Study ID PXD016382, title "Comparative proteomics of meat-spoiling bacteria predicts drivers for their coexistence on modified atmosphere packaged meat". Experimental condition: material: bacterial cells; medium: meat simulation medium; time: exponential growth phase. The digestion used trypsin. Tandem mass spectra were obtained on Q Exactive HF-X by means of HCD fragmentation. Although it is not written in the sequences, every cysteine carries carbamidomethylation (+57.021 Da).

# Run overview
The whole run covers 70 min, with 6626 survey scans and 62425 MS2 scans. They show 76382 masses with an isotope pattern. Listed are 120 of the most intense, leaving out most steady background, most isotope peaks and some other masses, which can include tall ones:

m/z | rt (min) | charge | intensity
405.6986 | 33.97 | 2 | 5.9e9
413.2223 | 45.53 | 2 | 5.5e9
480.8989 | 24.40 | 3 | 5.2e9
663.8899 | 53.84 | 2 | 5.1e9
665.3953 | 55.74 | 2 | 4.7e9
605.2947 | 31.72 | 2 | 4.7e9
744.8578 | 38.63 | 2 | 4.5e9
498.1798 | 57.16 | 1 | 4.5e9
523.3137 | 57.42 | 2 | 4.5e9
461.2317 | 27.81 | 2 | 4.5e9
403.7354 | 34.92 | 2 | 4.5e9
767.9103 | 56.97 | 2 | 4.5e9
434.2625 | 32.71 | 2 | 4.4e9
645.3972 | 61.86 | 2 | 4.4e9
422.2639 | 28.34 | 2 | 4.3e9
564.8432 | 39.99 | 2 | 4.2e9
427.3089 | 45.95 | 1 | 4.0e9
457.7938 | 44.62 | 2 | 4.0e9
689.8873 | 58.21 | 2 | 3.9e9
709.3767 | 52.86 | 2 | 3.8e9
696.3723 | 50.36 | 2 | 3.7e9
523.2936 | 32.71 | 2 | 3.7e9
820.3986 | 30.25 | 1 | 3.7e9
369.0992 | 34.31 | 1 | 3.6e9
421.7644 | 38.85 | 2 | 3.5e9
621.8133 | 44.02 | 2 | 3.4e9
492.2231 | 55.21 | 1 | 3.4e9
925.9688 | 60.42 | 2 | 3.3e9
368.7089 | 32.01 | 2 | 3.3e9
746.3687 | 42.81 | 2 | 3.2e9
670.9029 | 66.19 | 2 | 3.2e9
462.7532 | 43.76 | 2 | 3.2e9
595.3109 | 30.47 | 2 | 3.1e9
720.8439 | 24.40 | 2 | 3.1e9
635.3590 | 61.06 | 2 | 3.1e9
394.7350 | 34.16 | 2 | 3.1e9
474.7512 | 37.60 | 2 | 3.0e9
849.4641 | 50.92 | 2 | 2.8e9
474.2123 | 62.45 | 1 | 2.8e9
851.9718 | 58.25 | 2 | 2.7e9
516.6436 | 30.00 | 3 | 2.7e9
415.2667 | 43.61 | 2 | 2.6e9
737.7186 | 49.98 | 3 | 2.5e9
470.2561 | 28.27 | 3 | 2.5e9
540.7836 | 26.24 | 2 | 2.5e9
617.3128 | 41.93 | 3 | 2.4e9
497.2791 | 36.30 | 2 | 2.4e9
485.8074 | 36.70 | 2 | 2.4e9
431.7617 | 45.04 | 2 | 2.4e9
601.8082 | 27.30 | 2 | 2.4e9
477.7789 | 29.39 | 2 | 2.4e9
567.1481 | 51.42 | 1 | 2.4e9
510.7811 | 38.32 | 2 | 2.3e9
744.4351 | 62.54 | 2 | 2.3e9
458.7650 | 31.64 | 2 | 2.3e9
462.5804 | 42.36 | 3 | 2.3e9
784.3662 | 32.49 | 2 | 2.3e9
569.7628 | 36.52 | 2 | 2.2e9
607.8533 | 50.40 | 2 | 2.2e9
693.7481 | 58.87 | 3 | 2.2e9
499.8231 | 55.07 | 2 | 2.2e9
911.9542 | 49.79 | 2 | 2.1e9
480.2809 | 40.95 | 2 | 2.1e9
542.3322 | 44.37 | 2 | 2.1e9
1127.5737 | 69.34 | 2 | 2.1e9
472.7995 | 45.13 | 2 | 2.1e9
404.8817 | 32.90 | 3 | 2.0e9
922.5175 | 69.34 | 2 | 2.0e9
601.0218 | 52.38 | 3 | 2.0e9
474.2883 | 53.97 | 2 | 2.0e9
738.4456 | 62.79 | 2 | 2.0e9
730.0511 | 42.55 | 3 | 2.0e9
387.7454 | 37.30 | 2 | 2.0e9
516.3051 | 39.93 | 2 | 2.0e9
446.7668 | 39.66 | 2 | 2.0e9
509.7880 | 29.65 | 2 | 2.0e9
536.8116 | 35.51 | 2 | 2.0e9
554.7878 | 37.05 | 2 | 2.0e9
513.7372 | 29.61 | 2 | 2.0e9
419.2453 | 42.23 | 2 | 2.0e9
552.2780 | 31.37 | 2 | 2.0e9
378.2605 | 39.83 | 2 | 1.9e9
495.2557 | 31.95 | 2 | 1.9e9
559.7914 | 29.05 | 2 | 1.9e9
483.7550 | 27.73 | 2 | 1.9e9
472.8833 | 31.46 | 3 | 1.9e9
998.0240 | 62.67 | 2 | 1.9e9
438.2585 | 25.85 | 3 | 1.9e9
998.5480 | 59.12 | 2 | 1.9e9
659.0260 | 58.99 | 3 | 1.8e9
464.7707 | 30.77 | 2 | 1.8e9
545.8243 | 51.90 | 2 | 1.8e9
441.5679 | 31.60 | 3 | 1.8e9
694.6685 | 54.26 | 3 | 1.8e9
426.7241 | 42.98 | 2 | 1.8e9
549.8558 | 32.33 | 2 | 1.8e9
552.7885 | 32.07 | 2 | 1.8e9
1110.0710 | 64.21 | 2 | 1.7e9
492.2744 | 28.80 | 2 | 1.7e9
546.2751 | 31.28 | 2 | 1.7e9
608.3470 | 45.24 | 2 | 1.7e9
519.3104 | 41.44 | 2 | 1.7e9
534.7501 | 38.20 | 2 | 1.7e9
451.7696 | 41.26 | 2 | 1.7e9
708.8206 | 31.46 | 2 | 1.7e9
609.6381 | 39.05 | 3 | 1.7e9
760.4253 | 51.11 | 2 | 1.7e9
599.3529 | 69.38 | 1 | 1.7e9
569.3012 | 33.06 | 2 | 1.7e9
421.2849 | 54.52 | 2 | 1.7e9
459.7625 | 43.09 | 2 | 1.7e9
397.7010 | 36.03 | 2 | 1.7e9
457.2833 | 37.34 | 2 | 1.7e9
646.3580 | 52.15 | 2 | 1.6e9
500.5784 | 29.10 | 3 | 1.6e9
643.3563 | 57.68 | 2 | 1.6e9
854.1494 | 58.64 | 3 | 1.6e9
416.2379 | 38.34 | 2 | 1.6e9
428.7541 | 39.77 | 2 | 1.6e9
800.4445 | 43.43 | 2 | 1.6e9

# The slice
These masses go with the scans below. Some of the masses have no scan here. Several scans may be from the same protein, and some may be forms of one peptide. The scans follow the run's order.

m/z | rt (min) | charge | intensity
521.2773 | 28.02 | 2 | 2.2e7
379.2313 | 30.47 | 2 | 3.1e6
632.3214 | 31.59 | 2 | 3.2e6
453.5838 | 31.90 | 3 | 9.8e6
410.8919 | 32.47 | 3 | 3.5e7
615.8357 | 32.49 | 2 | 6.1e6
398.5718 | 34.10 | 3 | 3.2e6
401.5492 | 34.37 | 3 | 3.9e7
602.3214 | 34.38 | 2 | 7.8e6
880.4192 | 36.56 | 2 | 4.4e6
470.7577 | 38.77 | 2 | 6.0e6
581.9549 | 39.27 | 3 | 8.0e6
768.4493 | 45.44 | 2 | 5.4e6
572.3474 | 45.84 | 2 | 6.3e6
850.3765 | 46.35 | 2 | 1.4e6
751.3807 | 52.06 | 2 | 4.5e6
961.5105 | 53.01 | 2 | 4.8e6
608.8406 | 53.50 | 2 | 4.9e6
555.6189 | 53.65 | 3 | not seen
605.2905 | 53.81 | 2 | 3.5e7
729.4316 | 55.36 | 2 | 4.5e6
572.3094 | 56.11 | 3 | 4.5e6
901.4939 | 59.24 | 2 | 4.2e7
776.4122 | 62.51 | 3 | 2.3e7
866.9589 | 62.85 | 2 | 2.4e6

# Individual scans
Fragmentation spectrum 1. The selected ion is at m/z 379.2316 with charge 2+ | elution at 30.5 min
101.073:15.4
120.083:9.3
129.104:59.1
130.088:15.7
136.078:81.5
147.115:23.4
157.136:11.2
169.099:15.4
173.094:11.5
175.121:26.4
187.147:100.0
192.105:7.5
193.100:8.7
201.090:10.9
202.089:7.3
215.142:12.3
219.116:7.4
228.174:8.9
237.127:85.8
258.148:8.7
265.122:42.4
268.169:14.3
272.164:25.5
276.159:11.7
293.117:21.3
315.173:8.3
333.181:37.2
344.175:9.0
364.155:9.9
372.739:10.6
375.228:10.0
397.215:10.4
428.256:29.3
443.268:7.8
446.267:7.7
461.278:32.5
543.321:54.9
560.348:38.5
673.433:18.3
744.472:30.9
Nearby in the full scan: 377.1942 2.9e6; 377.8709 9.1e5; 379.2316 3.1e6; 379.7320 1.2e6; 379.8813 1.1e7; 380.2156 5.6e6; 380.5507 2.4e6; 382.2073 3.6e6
Suggested sequence: TIPAVEK (prob. 0.99)
Ions assigned:
129.104	y1-H2O
130.088	y1-NH3
147.115	y1
187.147	a2
215.142	b2
258.148	y2-H2O
268.169	int. PAV
272.164	y5++
276.159	y2
375.228	y3
397.215	int. PAVE
428.256	y4-H2O
446.267	y4
543.321	y5
Likely also present: TYEAIVKGEK/3 at m/z 379.88, with b2 265.122, y3 333.181, y4 461.278, y5 560.348, y6 673.433, y7 744.472

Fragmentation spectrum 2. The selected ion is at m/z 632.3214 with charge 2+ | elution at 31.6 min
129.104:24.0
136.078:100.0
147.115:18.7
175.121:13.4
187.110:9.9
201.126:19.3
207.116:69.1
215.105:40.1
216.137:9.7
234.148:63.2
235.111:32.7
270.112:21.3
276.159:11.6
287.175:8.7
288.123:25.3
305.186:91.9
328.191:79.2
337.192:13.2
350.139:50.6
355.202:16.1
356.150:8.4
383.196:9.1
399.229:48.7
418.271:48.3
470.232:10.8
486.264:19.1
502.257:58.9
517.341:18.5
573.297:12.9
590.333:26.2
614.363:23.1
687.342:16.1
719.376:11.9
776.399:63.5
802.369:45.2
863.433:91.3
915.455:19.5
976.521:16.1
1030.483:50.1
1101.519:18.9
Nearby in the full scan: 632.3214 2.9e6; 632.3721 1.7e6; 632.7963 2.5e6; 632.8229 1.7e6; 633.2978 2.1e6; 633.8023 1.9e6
Suggested sequence: EGTLSGESSQIR (prob. 0.99)
Ions assigned:
175.121	y1
270.112	b3-H2O
288.123	b3
383.196	b4-H2O
470.232	b5-H2O
590.333	y5
719.376	y6
776.399	y7
863.433	y8
976.521	y9

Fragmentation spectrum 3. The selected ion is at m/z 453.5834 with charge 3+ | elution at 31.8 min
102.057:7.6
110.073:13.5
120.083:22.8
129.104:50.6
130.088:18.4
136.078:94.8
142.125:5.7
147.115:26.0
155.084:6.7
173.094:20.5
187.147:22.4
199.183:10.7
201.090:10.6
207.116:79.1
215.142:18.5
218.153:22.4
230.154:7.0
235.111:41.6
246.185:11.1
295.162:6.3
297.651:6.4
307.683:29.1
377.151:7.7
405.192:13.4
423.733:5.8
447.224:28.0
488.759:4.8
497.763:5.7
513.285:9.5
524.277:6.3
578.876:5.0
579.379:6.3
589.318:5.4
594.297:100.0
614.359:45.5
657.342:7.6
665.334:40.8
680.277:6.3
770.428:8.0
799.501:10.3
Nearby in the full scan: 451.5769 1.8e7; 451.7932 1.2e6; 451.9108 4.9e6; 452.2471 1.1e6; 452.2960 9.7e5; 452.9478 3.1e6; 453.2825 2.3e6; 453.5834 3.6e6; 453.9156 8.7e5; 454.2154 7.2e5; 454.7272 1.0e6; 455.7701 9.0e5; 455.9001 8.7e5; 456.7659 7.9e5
Suggested sequence: RLQDSGLHSAFK (prob. 0.90)
Ions assigned:
110.073	imm H
120.083	imm F
129.104	y1-H2O
130.088	y1-NH3
147.115	y1
295.162	y5++
423.733	y8++
488.759	b9-H2O++
497.763	b9++
513.285	b4
524.277	b10-H2O++
589.318	y5
657.342	b6
770.428	b7

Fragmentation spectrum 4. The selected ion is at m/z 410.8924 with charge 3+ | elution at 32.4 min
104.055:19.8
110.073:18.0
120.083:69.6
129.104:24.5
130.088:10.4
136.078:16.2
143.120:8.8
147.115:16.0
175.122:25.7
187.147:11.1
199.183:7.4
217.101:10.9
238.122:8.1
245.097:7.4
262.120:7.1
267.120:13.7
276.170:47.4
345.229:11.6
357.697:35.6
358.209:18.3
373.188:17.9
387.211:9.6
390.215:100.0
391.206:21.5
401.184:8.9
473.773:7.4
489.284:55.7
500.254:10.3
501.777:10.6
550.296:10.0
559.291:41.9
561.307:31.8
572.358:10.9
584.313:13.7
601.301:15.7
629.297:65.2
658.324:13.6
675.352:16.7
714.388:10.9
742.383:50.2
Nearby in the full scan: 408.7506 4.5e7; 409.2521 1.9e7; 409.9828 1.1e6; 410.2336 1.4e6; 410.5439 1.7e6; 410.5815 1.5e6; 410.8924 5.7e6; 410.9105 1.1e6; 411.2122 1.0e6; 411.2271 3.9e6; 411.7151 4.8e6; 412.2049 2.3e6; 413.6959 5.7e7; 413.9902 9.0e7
Suggested sequence: LDRDELVNTR (prob. 0.99)
Ions assigned:
175.122	y1
276.170	y2
357.697	y6-NH3++
373.188	y3-NH3
390.215	y3
401.184	int. RDE
489.284	y4
500.254	b4
501.777	y8++
559.291	y9++
601.301	a5
629.297	b5
714.388	y6-NH3
742.383	b6

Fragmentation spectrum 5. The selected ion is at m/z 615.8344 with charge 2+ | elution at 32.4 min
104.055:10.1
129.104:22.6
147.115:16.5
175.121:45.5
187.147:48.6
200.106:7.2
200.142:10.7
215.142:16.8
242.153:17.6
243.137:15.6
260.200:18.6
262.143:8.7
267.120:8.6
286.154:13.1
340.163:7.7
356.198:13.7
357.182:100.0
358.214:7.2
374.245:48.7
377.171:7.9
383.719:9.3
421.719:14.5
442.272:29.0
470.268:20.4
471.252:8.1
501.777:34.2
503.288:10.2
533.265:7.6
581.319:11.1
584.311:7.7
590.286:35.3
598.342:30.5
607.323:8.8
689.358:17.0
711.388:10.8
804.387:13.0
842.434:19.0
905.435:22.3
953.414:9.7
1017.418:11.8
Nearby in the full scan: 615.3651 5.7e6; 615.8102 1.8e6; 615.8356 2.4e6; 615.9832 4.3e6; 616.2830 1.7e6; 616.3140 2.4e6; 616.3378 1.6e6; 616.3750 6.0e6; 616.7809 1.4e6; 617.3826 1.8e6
Suggested sequence: LDRDELVNTR (prob. 0.60)
Ions assigned:
175.121	y1
501.777	y8++
607.323	p-NH3++

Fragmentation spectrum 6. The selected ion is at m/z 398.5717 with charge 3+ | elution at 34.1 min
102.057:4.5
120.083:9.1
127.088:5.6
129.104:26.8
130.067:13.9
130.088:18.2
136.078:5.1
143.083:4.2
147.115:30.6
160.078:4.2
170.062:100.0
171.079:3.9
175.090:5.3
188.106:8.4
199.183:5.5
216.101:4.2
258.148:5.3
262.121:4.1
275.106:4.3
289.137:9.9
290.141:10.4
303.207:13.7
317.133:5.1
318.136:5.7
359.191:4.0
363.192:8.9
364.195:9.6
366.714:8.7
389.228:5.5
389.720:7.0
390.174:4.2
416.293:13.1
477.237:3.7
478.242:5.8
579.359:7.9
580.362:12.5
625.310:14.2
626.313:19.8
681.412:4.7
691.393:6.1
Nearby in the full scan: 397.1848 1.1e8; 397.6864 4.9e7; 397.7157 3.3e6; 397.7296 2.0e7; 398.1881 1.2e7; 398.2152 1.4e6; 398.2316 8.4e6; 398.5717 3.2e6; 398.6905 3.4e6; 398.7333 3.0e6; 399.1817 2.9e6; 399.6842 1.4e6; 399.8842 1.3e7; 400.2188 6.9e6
Suggested sequence: IINGQEHLIR at M+1 (prob. 0.55)
Ions assigned:
199.183	a2
389.228	y6-H2O++
389.720	y6-NH3++

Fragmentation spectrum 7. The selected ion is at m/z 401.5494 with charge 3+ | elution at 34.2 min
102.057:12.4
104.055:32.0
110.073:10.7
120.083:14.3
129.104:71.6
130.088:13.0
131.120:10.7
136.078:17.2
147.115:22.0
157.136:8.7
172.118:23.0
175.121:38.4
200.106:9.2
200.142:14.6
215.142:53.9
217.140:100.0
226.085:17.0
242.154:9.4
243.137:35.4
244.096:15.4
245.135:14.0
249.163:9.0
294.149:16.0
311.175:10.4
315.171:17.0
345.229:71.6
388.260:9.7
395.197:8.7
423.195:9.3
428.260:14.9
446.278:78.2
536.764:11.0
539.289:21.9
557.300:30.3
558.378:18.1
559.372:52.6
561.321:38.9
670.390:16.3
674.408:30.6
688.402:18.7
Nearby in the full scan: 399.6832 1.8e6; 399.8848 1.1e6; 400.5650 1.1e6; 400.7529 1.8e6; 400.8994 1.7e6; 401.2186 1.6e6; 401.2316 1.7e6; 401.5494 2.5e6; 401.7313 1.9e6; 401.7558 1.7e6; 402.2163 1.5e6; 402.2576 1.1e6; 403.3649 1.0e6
Suggested sequence: LQDSGLHSAFK (prob. 0.60)
Ions assigned:
110.073	imm H
120.083	imm F
130.088	y1-NH3
147.115	y1
242.154	b2
536.764	y10-NH3++

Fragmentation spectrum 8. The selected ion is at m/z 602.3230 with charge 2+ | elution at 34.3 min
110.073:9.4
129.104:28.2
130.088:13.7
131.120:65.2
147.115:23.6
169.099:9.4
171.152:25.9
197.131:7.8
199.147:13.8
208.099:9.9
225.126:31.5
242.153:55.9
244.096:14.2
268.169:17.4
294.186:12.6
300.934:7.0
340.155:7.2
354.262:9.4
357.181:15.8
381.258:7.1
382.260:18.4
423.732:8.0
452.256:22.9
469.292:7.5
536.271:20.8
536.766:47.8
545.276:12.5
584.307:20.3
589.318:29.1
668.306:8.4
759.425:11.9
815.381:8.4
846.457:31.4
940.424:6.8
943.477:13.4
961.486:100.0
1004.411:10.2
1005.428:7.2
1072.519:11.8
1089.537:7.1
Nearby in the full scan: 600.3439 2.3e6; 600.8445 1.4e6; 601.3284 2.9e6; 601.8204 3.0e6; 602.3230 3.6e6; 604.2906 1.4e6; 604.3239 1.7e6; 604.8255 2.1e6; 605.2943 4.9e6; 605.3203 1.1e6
Suggested sequence: LQDSGLHSAFK at M+1 (prob. 0.99)
Ions assigned:
110.073	imm H
129.104	y1-H2O
130.088	y1-NH3
147.115	y1
225.126	b2-NH3
242.153	b2
244.096	int. QD
294.186	y2
340.155	b3-NH3
357.181	b3
423.732	y8++
452.256	y4
536.271	y10-H2O++
536.766	y10-NH3++
545.276	y10++
589.318	y5
759.425	y7
846.457	y8
943.477	y9-H2O
961.486	y9
1072.519	y10-NH3
1089.537	y10

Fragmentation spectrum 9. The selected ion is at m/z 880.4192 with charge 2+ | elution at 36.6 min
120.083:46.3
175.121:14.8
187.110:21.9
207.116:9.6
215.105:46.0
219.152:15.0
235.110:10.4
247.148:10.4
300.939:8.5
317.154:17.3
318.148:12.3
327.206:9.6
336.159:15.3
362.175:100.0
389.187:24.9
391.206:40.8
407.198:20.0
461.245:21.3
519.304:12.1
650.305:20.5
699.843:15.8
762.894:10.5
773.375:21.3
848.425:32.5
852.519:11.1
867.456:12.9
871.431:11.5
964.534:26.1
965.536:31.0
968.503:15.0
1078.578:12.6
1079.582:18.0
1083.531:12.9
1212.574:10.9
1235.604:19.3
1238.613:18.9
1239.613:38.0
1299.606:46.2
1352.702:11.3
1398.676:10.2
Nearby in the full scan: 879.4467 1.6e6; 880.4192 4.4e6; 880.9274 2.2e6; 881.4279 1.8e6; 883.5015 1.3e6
Suggested sequence: DVFVSEDTGYQKPM(+15.99)K (prob. 0.90)
Ions assigned:
120.083	imm F
187.110	a2
215.105	b2
219.152	int. VF-CO
247.148	int. VF
327.206	y3-CH4SO
362.175	b3
391.206	y3
461.245	b4
519.304	y4
650.305	y11++
699.843	y12++
773.375	y13++
848.425	p-CH4SO++
867.456	y7
968.503	y8
1083.531	y9
1212.574	y10
1235.604	y11-CH4SO
1299.606	y11
1398.676	y12
Likely also present: AYTAICNPTVNSYKR/2 at m/z 879.45, with y1 175.121, b2 235.110, b3 336.159, b4 407.198, y8 964.534, y9 1078.578, y10 1238.613

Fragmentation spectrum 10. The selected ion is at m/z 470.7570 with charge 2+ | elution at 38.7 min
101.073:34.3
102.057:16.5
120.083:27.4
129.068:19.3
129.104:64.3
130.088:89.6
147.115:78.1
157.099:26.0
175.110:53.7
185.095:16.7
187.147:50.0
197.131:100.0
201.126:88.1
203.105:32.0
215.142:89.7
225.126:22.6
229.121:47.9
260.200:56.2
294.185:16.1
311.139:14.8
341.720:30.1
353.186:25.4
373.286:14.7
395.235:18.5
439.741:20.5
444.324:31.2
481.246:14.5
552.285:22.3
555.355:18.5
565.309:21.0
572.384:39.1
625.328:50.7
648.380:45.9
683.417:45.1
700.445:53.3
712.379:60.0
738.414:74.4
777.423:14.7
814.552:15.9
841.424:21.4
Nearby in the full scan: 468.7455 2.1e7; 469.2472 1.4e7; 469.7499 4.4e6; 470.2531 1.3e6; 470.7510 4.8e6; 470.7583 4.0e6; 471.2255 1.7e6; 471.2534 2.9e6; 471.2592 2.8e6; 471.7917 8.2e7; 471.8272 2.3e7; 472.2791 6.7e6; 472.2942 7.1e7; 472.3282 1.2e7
Suggested sequence: TTLTETFK (prob. 0.90)
Ions assigned:
102.057	imm E
120.083	imm F
129.104	y1-H2O
130.088	y1-NH3
147.115	y1
175.110	a2
185.095	b2-H2O
203.105	b2
294.185	y2
395.235	y3
625.328	y5
738.414	y6

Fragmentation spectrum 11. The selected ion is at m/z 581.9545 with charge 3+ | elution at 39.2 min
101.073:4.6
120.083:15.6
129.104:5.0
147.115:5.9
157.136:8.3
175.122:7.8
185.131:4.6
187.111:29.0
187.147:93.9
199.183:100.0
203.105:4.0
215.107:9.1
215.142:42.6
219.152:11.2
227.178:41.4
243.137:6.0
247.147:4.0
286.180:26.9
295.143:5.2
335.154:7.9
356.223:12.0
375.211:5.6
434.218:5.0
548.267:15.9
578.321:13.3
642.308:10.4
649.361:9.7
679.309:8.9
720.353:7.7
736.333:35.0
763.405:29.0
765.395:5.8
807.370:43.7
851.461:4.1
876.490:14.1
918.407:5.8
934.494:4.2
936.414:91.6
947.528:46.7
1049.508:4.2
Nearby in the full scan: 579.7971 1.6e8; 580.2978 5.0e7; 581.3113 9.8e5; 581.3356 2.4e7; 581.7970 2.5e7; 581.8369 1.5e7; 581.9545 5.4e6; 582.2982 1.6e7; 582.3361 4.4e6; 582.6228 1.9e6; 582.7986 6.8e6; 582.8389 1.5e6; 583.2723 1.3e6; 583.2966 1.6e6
Compared with scan 9, the neutral mass is about 15.98 Da lighter. Shared peaks include scan 9's b2. Moved by the same mass, divided by the ion's charge: scan 9's y7 to 851.461, y11++ to 642.308.
Suggested sequence: DVFVSEDTGYQKPMK (prob. 0.90)
Ions assigned:
101.073	imm Q
120.083	imm F
129.104	y1-H2O
147.115	y1
187.111	a2
215.107	b2
375.211	y3
548.267	b5
642.308	y11++
851.461	y7
934.494	y8-H2O
1049.508	y9-H2O
Likely also present: LIEAGMNVCR/2 at m/z 581.80, with y1 175.122, b2 227.178, y2 335.154, b3 356.223, y5 679.309, y6 736.333, y7 807.370, y8 936.414

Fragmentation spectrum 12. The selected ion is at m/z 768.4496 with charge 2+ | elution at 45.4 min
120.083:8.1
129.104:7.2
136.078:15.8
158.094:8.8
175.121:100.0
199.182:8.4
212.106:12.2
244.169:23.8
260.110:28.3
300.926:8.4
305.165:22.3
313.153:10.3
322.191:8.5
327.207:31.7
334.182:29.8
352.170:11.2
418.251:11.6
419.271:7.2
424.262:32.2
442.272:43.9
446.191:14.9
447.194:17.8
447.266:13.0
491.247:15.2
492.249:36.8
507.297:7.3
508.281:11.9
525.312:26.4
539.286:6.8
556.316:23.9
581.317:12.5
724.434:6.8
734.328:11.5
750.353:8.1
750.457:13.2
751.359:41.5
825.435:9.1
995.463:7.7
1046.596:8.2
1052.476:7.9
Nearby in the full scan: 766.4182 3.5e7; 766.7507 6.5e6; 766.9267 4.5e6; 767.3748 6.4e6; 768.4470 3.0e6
Suggested sequence: no peptide assigned

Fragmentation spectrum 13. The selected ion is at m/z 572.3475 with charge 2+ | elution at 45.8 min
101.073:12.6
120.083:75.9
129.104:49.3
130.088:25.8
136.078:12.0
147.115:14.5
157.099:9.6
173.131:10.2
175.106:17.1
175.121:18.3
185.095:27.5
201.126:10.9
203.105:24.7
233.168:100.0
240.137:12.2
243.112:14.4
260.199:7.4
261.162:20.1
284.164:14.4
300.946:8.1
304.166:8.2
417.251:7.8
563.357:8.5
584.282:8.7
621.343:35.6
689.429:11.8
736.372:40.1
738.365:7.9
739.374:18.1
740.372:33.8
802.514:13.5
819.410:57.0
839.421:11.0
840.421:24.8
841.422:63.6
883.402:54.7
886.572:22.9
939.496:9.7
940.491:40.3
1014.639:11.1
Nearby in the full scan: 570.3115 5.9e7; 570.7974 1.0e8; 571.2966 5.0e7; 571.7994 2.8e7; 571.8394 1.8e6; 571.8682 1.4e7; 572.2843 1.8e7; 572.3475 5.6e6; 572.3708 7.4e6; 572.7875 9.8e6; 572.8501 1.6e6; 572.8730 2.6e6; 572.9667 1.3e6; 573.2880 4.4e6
Suggested sequence: GGQVLTTGLGLK (prob. 0.90)
Ions assigned:
101.073	imm Q
129.104	y1-H2O
130.088	y1-NH3
147.115	y1
243.112	b3
260.199	y2
689.429	y7
802.514	y8

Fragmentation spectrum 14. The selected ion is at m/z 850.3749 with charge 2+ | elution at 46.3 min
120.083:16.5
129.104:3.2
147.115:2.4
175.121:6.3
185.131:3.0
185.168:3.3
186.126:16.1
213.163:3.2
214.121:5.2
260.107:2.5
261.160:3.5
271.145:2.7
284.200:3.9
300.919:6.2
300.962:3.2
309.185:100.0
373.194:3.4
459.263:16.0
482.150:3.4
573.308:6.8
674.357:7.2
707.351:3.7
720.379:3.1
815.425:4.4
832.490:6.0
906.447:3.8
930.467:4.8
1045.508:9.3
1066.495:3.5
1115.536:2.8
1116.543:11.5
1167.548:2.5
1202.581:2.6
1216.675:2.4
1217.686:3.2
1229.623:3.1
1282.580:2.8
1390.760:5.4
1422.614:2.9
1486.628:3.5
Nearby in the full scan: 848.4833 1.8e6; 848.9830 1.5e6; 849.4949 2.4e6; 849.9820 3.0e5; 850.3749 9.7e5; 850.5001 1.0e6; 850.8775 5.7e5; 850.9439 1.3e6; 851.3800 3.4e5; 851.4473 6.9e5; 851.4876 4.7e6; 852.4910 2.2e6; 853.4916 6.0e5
Suggested sequence: NVGM(+15.99)DTCWFNPTNK (prob. 0.99)
Ions assigned:
120.083	imm F
129.104	y1-H2O
147.115	y1
186.126	a2
214.121	b2
261.160	y2
271.145	b3
459.263	y4
573.308	y5
720.379	y6
1066.495	y8
1167.548	y9
1282.580	y10
1486.628	y12

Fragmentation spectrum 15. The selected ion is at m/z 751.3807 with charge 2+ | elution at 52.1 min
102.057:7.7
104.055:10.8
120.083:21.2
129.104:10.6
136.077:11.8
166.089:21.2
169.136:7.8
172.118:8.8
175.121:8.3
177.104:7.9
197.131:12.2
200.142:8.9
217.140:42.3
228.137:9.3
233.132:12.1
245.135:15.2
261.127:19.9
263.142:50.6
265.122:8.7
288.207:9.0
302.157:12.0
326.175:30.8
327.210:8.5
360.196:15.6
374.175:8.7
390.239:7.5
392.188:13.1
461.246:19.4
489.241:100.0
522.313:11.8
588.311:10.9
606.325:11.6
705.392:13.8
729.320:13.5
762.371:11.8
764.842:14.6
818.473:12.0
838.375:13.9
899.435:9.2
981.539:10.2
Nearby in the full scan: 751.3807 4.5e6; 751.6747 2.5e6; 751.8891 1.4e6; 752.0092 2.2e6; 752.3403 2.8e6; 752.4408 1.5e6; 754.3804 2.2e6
Suggested sequence: EYDLYIVTN(+0.98)GVSK (prob. 0.40)
Ions assigned:
102.057	a1
136.077	imm Y
265.122	a2
390.239	y4
818.473	y8
981.539	y9

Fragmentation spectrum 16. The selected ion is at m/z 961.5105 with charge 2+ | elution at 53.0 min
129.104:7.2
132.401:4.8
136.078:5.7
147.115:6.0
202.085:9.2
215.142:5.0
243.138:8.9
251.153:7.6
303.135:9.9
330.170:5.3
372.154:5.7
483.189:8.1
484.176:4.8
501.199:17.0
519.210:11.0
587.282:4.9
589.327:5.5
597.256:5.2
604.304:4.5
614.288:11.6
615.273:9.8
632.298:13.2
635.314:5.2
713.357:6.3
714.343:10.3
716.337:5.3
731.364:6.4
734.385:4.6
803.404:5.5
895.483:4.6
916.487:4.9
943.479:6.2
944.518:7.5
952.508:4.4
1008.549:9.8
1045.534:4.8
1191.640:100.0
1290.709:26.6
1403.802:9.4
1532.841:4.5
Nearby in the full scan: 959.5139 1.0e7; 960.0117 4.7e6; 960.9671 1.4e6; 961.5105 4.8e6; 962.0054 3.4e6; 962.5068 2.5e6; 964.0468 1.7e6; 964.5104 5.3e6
Suggested sequence: SNTSEIVPTYQIAELEK (prob. 0.90)
Ions assigned:
129.104	y1-H2O
136.078	imm Y
147.115	y1
202.085	b2
215.142	int. EI-CO
243.138	int. EI
303.135	b3
330.170	int. SEI
372.154	b4-H2O
501.199	b5-H2O
519.210	b5
589.327	y5
604.304	a6
614.288	b6-H2O
615.273	b6-NH3
632.298	b6
713.357	b7-H2O
714.343	b7-NH3
731.364	b7
1191.640	y10
1290.709	y11
1403.802	y12
1532.841	y13

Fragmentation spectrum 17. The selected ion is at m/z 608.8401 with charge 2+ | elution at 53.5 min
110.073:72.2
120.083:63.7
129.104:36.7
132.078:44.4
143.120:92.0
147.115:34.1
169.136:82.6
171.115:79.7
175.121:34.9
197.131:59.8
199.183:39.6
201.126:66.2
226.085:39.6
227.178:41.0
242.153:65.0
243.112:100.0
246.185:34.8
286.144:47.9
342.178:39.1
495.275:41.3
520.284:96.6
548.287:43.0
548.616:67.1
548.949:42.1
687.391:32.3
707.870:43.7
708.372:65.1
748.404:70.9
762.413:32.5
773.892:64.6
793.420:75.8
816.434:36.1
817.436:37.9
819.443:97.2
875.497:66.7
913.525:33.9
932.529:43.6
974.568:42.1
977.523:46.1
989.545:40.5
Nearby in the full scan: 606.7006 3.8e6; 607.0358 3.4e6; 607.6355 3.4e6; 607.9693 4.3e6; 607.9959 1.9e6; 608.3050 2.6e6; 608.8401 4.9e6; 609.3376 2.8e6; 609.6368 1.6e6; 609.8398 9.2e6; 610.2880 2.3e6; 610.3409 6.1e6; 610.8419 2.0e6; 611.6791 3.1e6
Suggested sequence: NQVIELPFEK (prob. 0.99)
Ions assigned:
120.083	imm F
129.104	y1-H2O
147.115	y1
226.085	b2-NH3
243.112	b2
342.178	b3
520.284	y4
762.413	y6
875.497	y7
974.568	y8

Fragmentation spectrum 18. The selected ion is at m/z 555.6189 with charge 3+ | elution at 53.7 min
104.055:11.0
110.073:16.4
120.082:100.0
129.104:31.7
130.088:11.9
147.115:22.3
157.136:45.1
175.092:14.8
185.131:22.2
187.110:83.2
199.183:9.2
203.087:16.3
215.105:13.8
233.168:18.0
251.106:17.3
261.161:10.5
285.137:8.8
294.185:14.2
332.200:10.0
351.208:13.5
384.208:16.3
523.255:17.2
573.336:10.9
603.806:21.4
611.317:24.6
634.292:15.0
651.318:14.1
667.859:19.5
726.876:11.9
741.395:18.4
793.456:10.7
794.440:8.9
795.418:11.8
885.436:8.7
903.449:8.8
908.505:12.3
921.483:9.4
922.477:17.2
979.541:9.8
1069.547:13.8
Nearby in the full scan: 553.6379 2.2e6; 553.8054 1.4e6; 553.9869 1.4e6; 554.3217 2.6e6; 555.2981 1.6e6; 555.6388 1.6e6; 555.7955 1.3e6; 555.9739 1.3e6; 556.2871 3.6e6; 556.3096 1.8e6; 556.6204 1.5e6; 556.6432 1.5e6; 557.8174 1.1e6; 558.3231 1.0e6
Suggested sequence: none found

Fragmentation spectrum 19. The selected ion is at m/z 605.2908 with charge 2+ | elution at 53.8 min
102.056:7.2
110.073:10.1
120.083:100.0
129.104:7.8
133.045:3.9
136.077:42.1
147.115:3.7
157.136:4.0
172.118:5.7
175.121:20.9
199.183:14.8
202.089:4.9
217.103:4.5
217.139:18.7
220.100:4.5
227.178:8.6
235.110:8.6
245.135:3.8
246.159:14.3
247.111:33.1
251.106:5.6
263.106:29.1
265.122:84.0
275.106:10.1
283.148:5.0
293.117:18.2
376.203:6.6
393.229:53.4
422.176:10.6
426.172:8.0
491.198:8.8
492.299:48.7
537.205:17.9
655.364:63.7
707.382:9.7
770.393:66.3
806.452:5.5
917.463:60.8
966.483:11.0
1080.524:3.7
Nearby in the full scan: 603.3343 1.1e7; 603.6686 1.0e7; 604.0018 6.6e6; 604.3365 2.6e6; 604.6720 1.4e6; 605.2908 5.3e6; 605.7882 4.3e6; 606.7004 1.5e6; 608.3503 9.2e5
Suggested sequence: EYFDYVFAR (prob. 0.99)
Ions assigned:
102.056	a1
120.083	imm F
136.077	imm Y
175.121	y1
235.110	int. FD-CO
246.159	y2
263.106	int. FD
265.122	a2
275.106	b2-H2O
293.117	b2
376.203	y3-NH3
393.229	y3
422.176	b3-H2O
426.172	int. YFD
492.299	y4
537.205	b4-H2O
655.364	y5
770.393	y6
917.463	y7
1080.524	y8

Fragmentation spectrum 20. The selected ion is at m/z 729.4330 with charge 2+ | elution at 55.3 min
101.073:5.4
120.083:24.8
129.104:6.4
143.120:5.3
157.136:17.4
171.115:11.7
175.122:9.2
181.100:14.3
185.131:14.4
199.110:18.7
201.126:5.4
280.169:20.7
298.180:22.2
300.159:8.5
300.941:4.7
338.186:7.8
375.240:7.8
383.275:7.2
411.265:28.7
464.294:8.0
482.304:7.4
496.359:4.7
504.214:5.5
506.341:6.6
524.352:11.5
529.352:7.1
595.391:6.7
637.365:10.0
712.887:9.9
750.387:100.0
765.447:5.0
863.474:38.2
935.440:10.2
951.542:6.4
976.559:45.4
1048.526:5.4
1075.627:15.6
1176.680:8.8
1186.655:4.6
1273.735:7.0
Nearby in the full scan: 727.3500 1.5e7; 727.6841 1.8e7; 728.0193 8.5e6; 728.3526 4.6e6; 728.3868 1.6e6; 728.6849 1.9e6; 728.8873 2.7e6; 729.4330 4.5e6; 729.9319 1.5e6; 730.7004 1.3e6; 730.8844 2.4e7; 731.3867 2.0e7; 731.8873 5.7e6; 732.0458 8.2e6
Suggested sequence: IAPTVLLPYDTVR (prob. 0.99)
Ions assigned:
157.136	a2
171.115	int. PT-CO
175.122	y1
181.100	int. PT-H2O
185.131	b2
199.110	int. PT
201.126	int. TV
280.169	int. PTV-H2O
298.180	int. PTV
375.240	y3
411.265	int. PTVL
464.294	b5-H2O
482.304	b5
524.352	int. PTVLL
595.391	b6
637.365	y11++
750.387	y6
863.474	y7
976.559	y8
1075.627	y9
1176.680	y10
1273.735	y11

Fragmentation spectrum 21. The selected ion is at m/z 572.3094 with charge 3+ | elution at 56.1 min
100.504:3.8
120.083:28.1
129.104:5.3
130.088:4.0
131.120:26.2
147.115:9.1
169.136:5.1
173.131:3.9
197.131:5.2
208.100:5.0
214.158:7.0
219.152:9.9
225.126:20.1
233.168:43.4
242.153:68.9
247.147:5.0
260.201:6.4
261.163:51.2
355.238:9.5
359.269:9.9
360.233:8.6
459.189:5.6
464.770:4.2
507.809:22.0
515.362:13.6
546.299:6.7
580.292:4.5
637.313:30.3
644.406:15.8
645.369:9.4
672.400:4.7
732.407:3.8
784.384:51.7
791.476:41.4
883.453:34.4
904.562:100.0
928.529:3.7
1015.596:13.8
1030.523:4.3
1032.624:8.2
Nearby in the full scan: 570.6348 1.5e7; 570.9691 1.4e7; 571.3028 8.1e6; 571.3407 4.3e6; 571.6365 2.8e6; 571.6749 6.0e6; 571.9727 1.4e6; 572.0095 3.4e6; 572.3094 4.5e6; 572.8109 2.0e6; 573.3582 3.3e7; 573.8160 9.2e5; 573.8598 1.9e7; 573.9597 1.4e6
Suggested sequence: LQDSKLFVFGSNFGR (prob. 0.90)
Ions assigned:
120.083	imm F
214.158	a2
225.126	b2-NH3
242.153	b2
360.233	int. LFV
580.292	y5
637.313	y6
784.384	y7
883.453	y8
1030.523	y9

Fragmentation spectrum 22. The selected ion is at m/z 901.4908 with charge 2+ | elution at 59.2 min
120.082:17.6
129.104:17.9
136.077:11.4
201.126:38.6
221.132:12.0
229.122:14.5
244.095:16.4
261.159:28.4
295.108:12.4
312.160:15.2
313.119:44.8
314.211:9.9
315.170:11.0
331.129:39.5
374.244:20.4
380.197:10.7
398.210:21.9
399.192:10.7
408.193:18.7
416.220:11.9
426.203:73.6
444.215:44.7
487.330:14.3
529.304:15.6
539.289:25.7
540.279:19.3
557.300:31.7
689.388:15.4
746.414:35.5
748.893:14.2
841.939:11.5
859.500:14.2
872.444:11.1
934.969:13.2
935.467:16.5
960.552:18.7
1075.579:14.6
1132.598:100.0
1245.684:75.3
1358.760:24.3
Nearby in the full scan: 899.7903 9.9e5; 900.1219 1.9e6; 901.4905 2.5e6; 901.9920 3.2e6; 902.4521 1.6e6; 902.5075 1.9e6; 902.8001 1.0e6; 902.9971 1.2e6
Suggested sequence: ENSLIIGDTLGSDILGGK (prob. 0.99)
Ions assigned:
129.104	y1-H2O
201.126	int. SL
229.122	int. DI
244.095	b2
261.159	y3
313.119	b3-H2O
314.211	int. SLI
315.170	int. NSL
331.129	b3
374.244	y4
416.220	a4
426.203	b4-H2O
444.215	b4
487.330	y5
529.304	a5
539.289	b5-H2O
557.300	b5
689.388	y7
746.414	y8
859.500	y9
960.552	y10
1075.579	y11
1132.598	y12
1245.684	y13
1358.760	y14

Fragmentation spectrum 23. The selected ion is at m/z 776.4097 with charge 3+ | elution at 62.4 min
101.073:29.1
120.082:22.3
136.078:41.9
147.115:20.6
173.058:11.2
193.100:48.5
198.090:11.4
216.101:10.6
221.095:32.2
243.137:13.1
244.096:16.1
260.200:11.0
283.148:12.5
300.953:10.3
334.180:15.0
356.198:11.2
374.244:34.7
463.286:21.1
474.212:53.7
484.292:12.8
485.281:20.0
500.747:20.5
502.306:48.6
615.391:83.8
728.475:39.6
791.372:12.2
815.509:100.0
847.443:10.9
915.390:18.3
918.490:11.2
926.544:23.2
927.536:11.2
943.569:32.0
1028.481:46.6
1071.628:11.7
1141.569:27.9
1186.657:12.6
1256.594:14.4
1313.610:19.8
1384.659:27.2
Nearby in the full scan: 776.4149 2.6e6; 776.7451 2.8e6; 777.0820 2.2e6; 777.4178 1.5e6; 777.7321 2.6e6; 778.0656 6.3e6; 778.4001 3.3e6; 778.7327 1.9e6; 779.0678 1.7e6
Suggested sequence: GYLEEGHELIDGAQSLIQNLK (prob. 0.99)
Ions assigned:
101.073	imm Q
136.078	imm Y
147.115	y1
173.058	int. DG
193.100	a2
198.090	int. QS-H2O
216.101	int. QS
221.095	b2
243.137	int. LE
244.096	int. DGA
260.200	y2
334.180	b3
356.198	int. IQN
374.244	y3
463.286	y8-H2O++
484.292	y4-H2O
485.281	y4-NH3
502.306	y4
615.391	y5
728.475	y6
791.372	b15-H2O++
815.509	y7
915.390	b8
926.544	y8-NH3
943.569	y8
1028.481	b9
1071.628	y10
1141.569	b10
1186.657	y11
1256.594	b11
1313.610	b12
1384.659	b13

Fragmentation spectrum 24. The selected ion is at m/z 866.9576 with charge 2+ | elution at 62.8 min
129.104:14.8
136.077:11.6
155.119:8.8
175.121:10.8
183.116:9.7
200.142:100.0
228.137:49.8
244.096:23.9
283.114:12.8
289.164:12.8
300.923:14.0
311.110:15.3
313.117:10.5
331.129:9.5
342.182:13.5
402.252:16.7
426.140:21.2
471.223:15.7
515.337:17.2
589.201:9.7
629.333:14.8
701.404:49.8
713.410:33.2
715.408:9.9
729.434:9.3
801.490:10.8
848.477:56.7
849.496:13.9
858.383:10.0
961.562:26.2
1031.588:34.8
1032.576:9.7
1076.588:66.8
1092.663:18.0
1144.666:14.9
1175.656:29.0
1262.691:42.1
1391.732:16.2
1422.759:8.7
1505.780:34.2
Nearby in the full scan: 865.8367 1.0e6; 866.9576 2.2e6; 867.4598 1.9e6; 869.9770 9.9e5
Suggested sequence: NINESVDLFGELLNR (prob. 0.99)
Ions assigned:
175.121	y1
200.142	a2
228.137	b2
244.096	int. NE
289.164	y2
313.117	int. NES-H2O
331.129	int. NES
342.182	b3
402.252	y3
471.223	b4
515.337	y4
701.404	y6
848.477	y7
961.562	y8
1076.588	y9
1175.656	y10
1262.691	y11
1391.732	y12
1505.780	y13
Likely also present: M(+15.99)YDYITEELTGILR/2 at m/z 866.94, with b2 311.110, b3 426.140, b4 589.201, y7 801.490, y9 1031.588, y10 1144.666, y12 1422.759

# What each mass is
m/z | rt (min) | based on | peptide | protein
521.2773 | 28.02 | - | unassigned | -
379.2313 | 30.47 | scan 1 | TIPAVEK | ABC transporter substrate-binding protein (A0AAW9JRJ4)
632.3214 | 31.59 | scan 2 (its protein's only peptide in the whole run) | EGTLSGESSQIR | Helix-turn-helix domain-containing protein (A0AAW9KBP4) (rests on one peptide)
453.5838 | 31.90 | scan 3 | RLQDSGLHSAFK | YjjG family noncanonical pyrimidine nucleotidase (A0AAW9JPT9)
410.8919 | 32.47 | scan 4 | LDRDELVNTR | YjjG family noncanonical pyrimidine nucleotidase (A0AAW9JPT9)
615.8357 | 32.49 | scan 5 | LDRDELVNTR (uncertain) | YjjG family noncanonical pyrimidine nucleotidase (A0AAW9JPT9), if the peptide is right
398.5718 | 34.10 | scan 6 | IINGQEHLIR at M+1 (uncertain) | NADH-dependent flavin oxidoreductase (A0AAW9K213), if the peptide is right
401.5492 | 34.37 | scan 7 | LQDSGLHSAFK (uncertain) | YjjG family noncanonical pyrimidine nucleotidase (A0AAW9JPT9), if the peptide is right
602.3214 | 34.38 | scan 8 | LQDSGLHSAFK at M+1 | YjjG family noncanonical pyrimidine nucleotidase (A0AAW9JPT9)
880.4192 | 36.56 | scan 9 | DVFVSEDTGYQKPM(+15.99)K | YjjG family noncanonical pyrimidine nucleotidase (A0AAW9JPT9)
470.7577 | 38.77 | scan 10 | TTLTETFK | NADH-dependent flavin oxidoreductase (A0AAW9K213)
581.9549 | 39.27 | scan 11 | DVFVSEDTGYQKPMK | YjjG family noncanonical pyrimidine nucleotidase (A0AAW9JPT9)
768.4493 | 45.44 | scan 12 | unassigned | -
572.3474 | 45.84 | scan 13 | GGQVLTTGLGLK | ABC transporter substrate-binding protein (A0AAW9JRJ4)
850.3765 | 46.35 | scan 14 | NVGM(+15.99)DTCWFNPTNK | YjjG family noncanonical pyrimidine nucleotidase (A0AAW9JPT9)
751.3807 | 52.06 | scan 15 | EYDLYIVTN(+0.98)GVSK (only a guess) | YjjG family noncanonical pyrimidine nucleotidase (A0AAW9JPT9), if the peptide is right
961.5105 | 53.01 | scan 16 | SNTSEIVPTYQIAELEK | YjjG family noncanonical pyrimidine nucleotidase (A0AAW9JPT9)
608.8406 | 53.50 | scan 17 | NQVIELPFEK | ABC transporter substrate-binding protein (A0AAW9JRJ4)
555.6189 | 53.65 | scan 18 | unassigned | -
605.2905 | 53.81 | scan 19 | EYFDYVFAR | YjjG family noncanonical pyrimidine nucleotidase (A0AAW9JPT9)
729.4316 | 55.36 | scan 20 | IAPTVLLPYDTVR | ABC transporter substrate-binding protein (A0AAW9JRJ4)
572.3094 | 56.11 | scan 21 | LQDSKLFVFGSNFGR | ABC transporter substrate-binding protein (A0AAW9JRJ4)
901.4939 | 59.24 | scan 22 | ENSLIIGDTLGSDILGGK | YjjG family noncanonical pyrimidine nucleotidase (A0AAW9JPT9)
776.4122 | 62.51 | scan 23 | GYLEEGHELIDGAQSLIQNLK | YjjG family noncanonical pyrimidine nucleotidase (A0AAW9JPT9)
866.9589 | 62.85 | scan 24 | NINESVDLFGELLNR | ABC transporter substrate-binding protein (A0AAW9JRJ4)

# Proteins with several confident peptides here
- Scans 1, 13, 17, 20, 21 and 24: 6 peptides of ABC transporter substrate-binding protein (RAK27_10625, A0AAW9JRJ4). These scans cover residues 130-157, 195-221 and 277-293 of its 318 residues.
- Scans 3, 4, 8, 9, 11, 14, 16, 19, 22 and 23: 9 peptides of YjjG family noncanonical pyrimidine nucleotidase (RAK27_01575, A0AAW9JPT9). These scans cover residues 61-70, 93-113, 132-167 and 174-222 of its 228 residues. Scans 5, 7 and 15 may belong here too.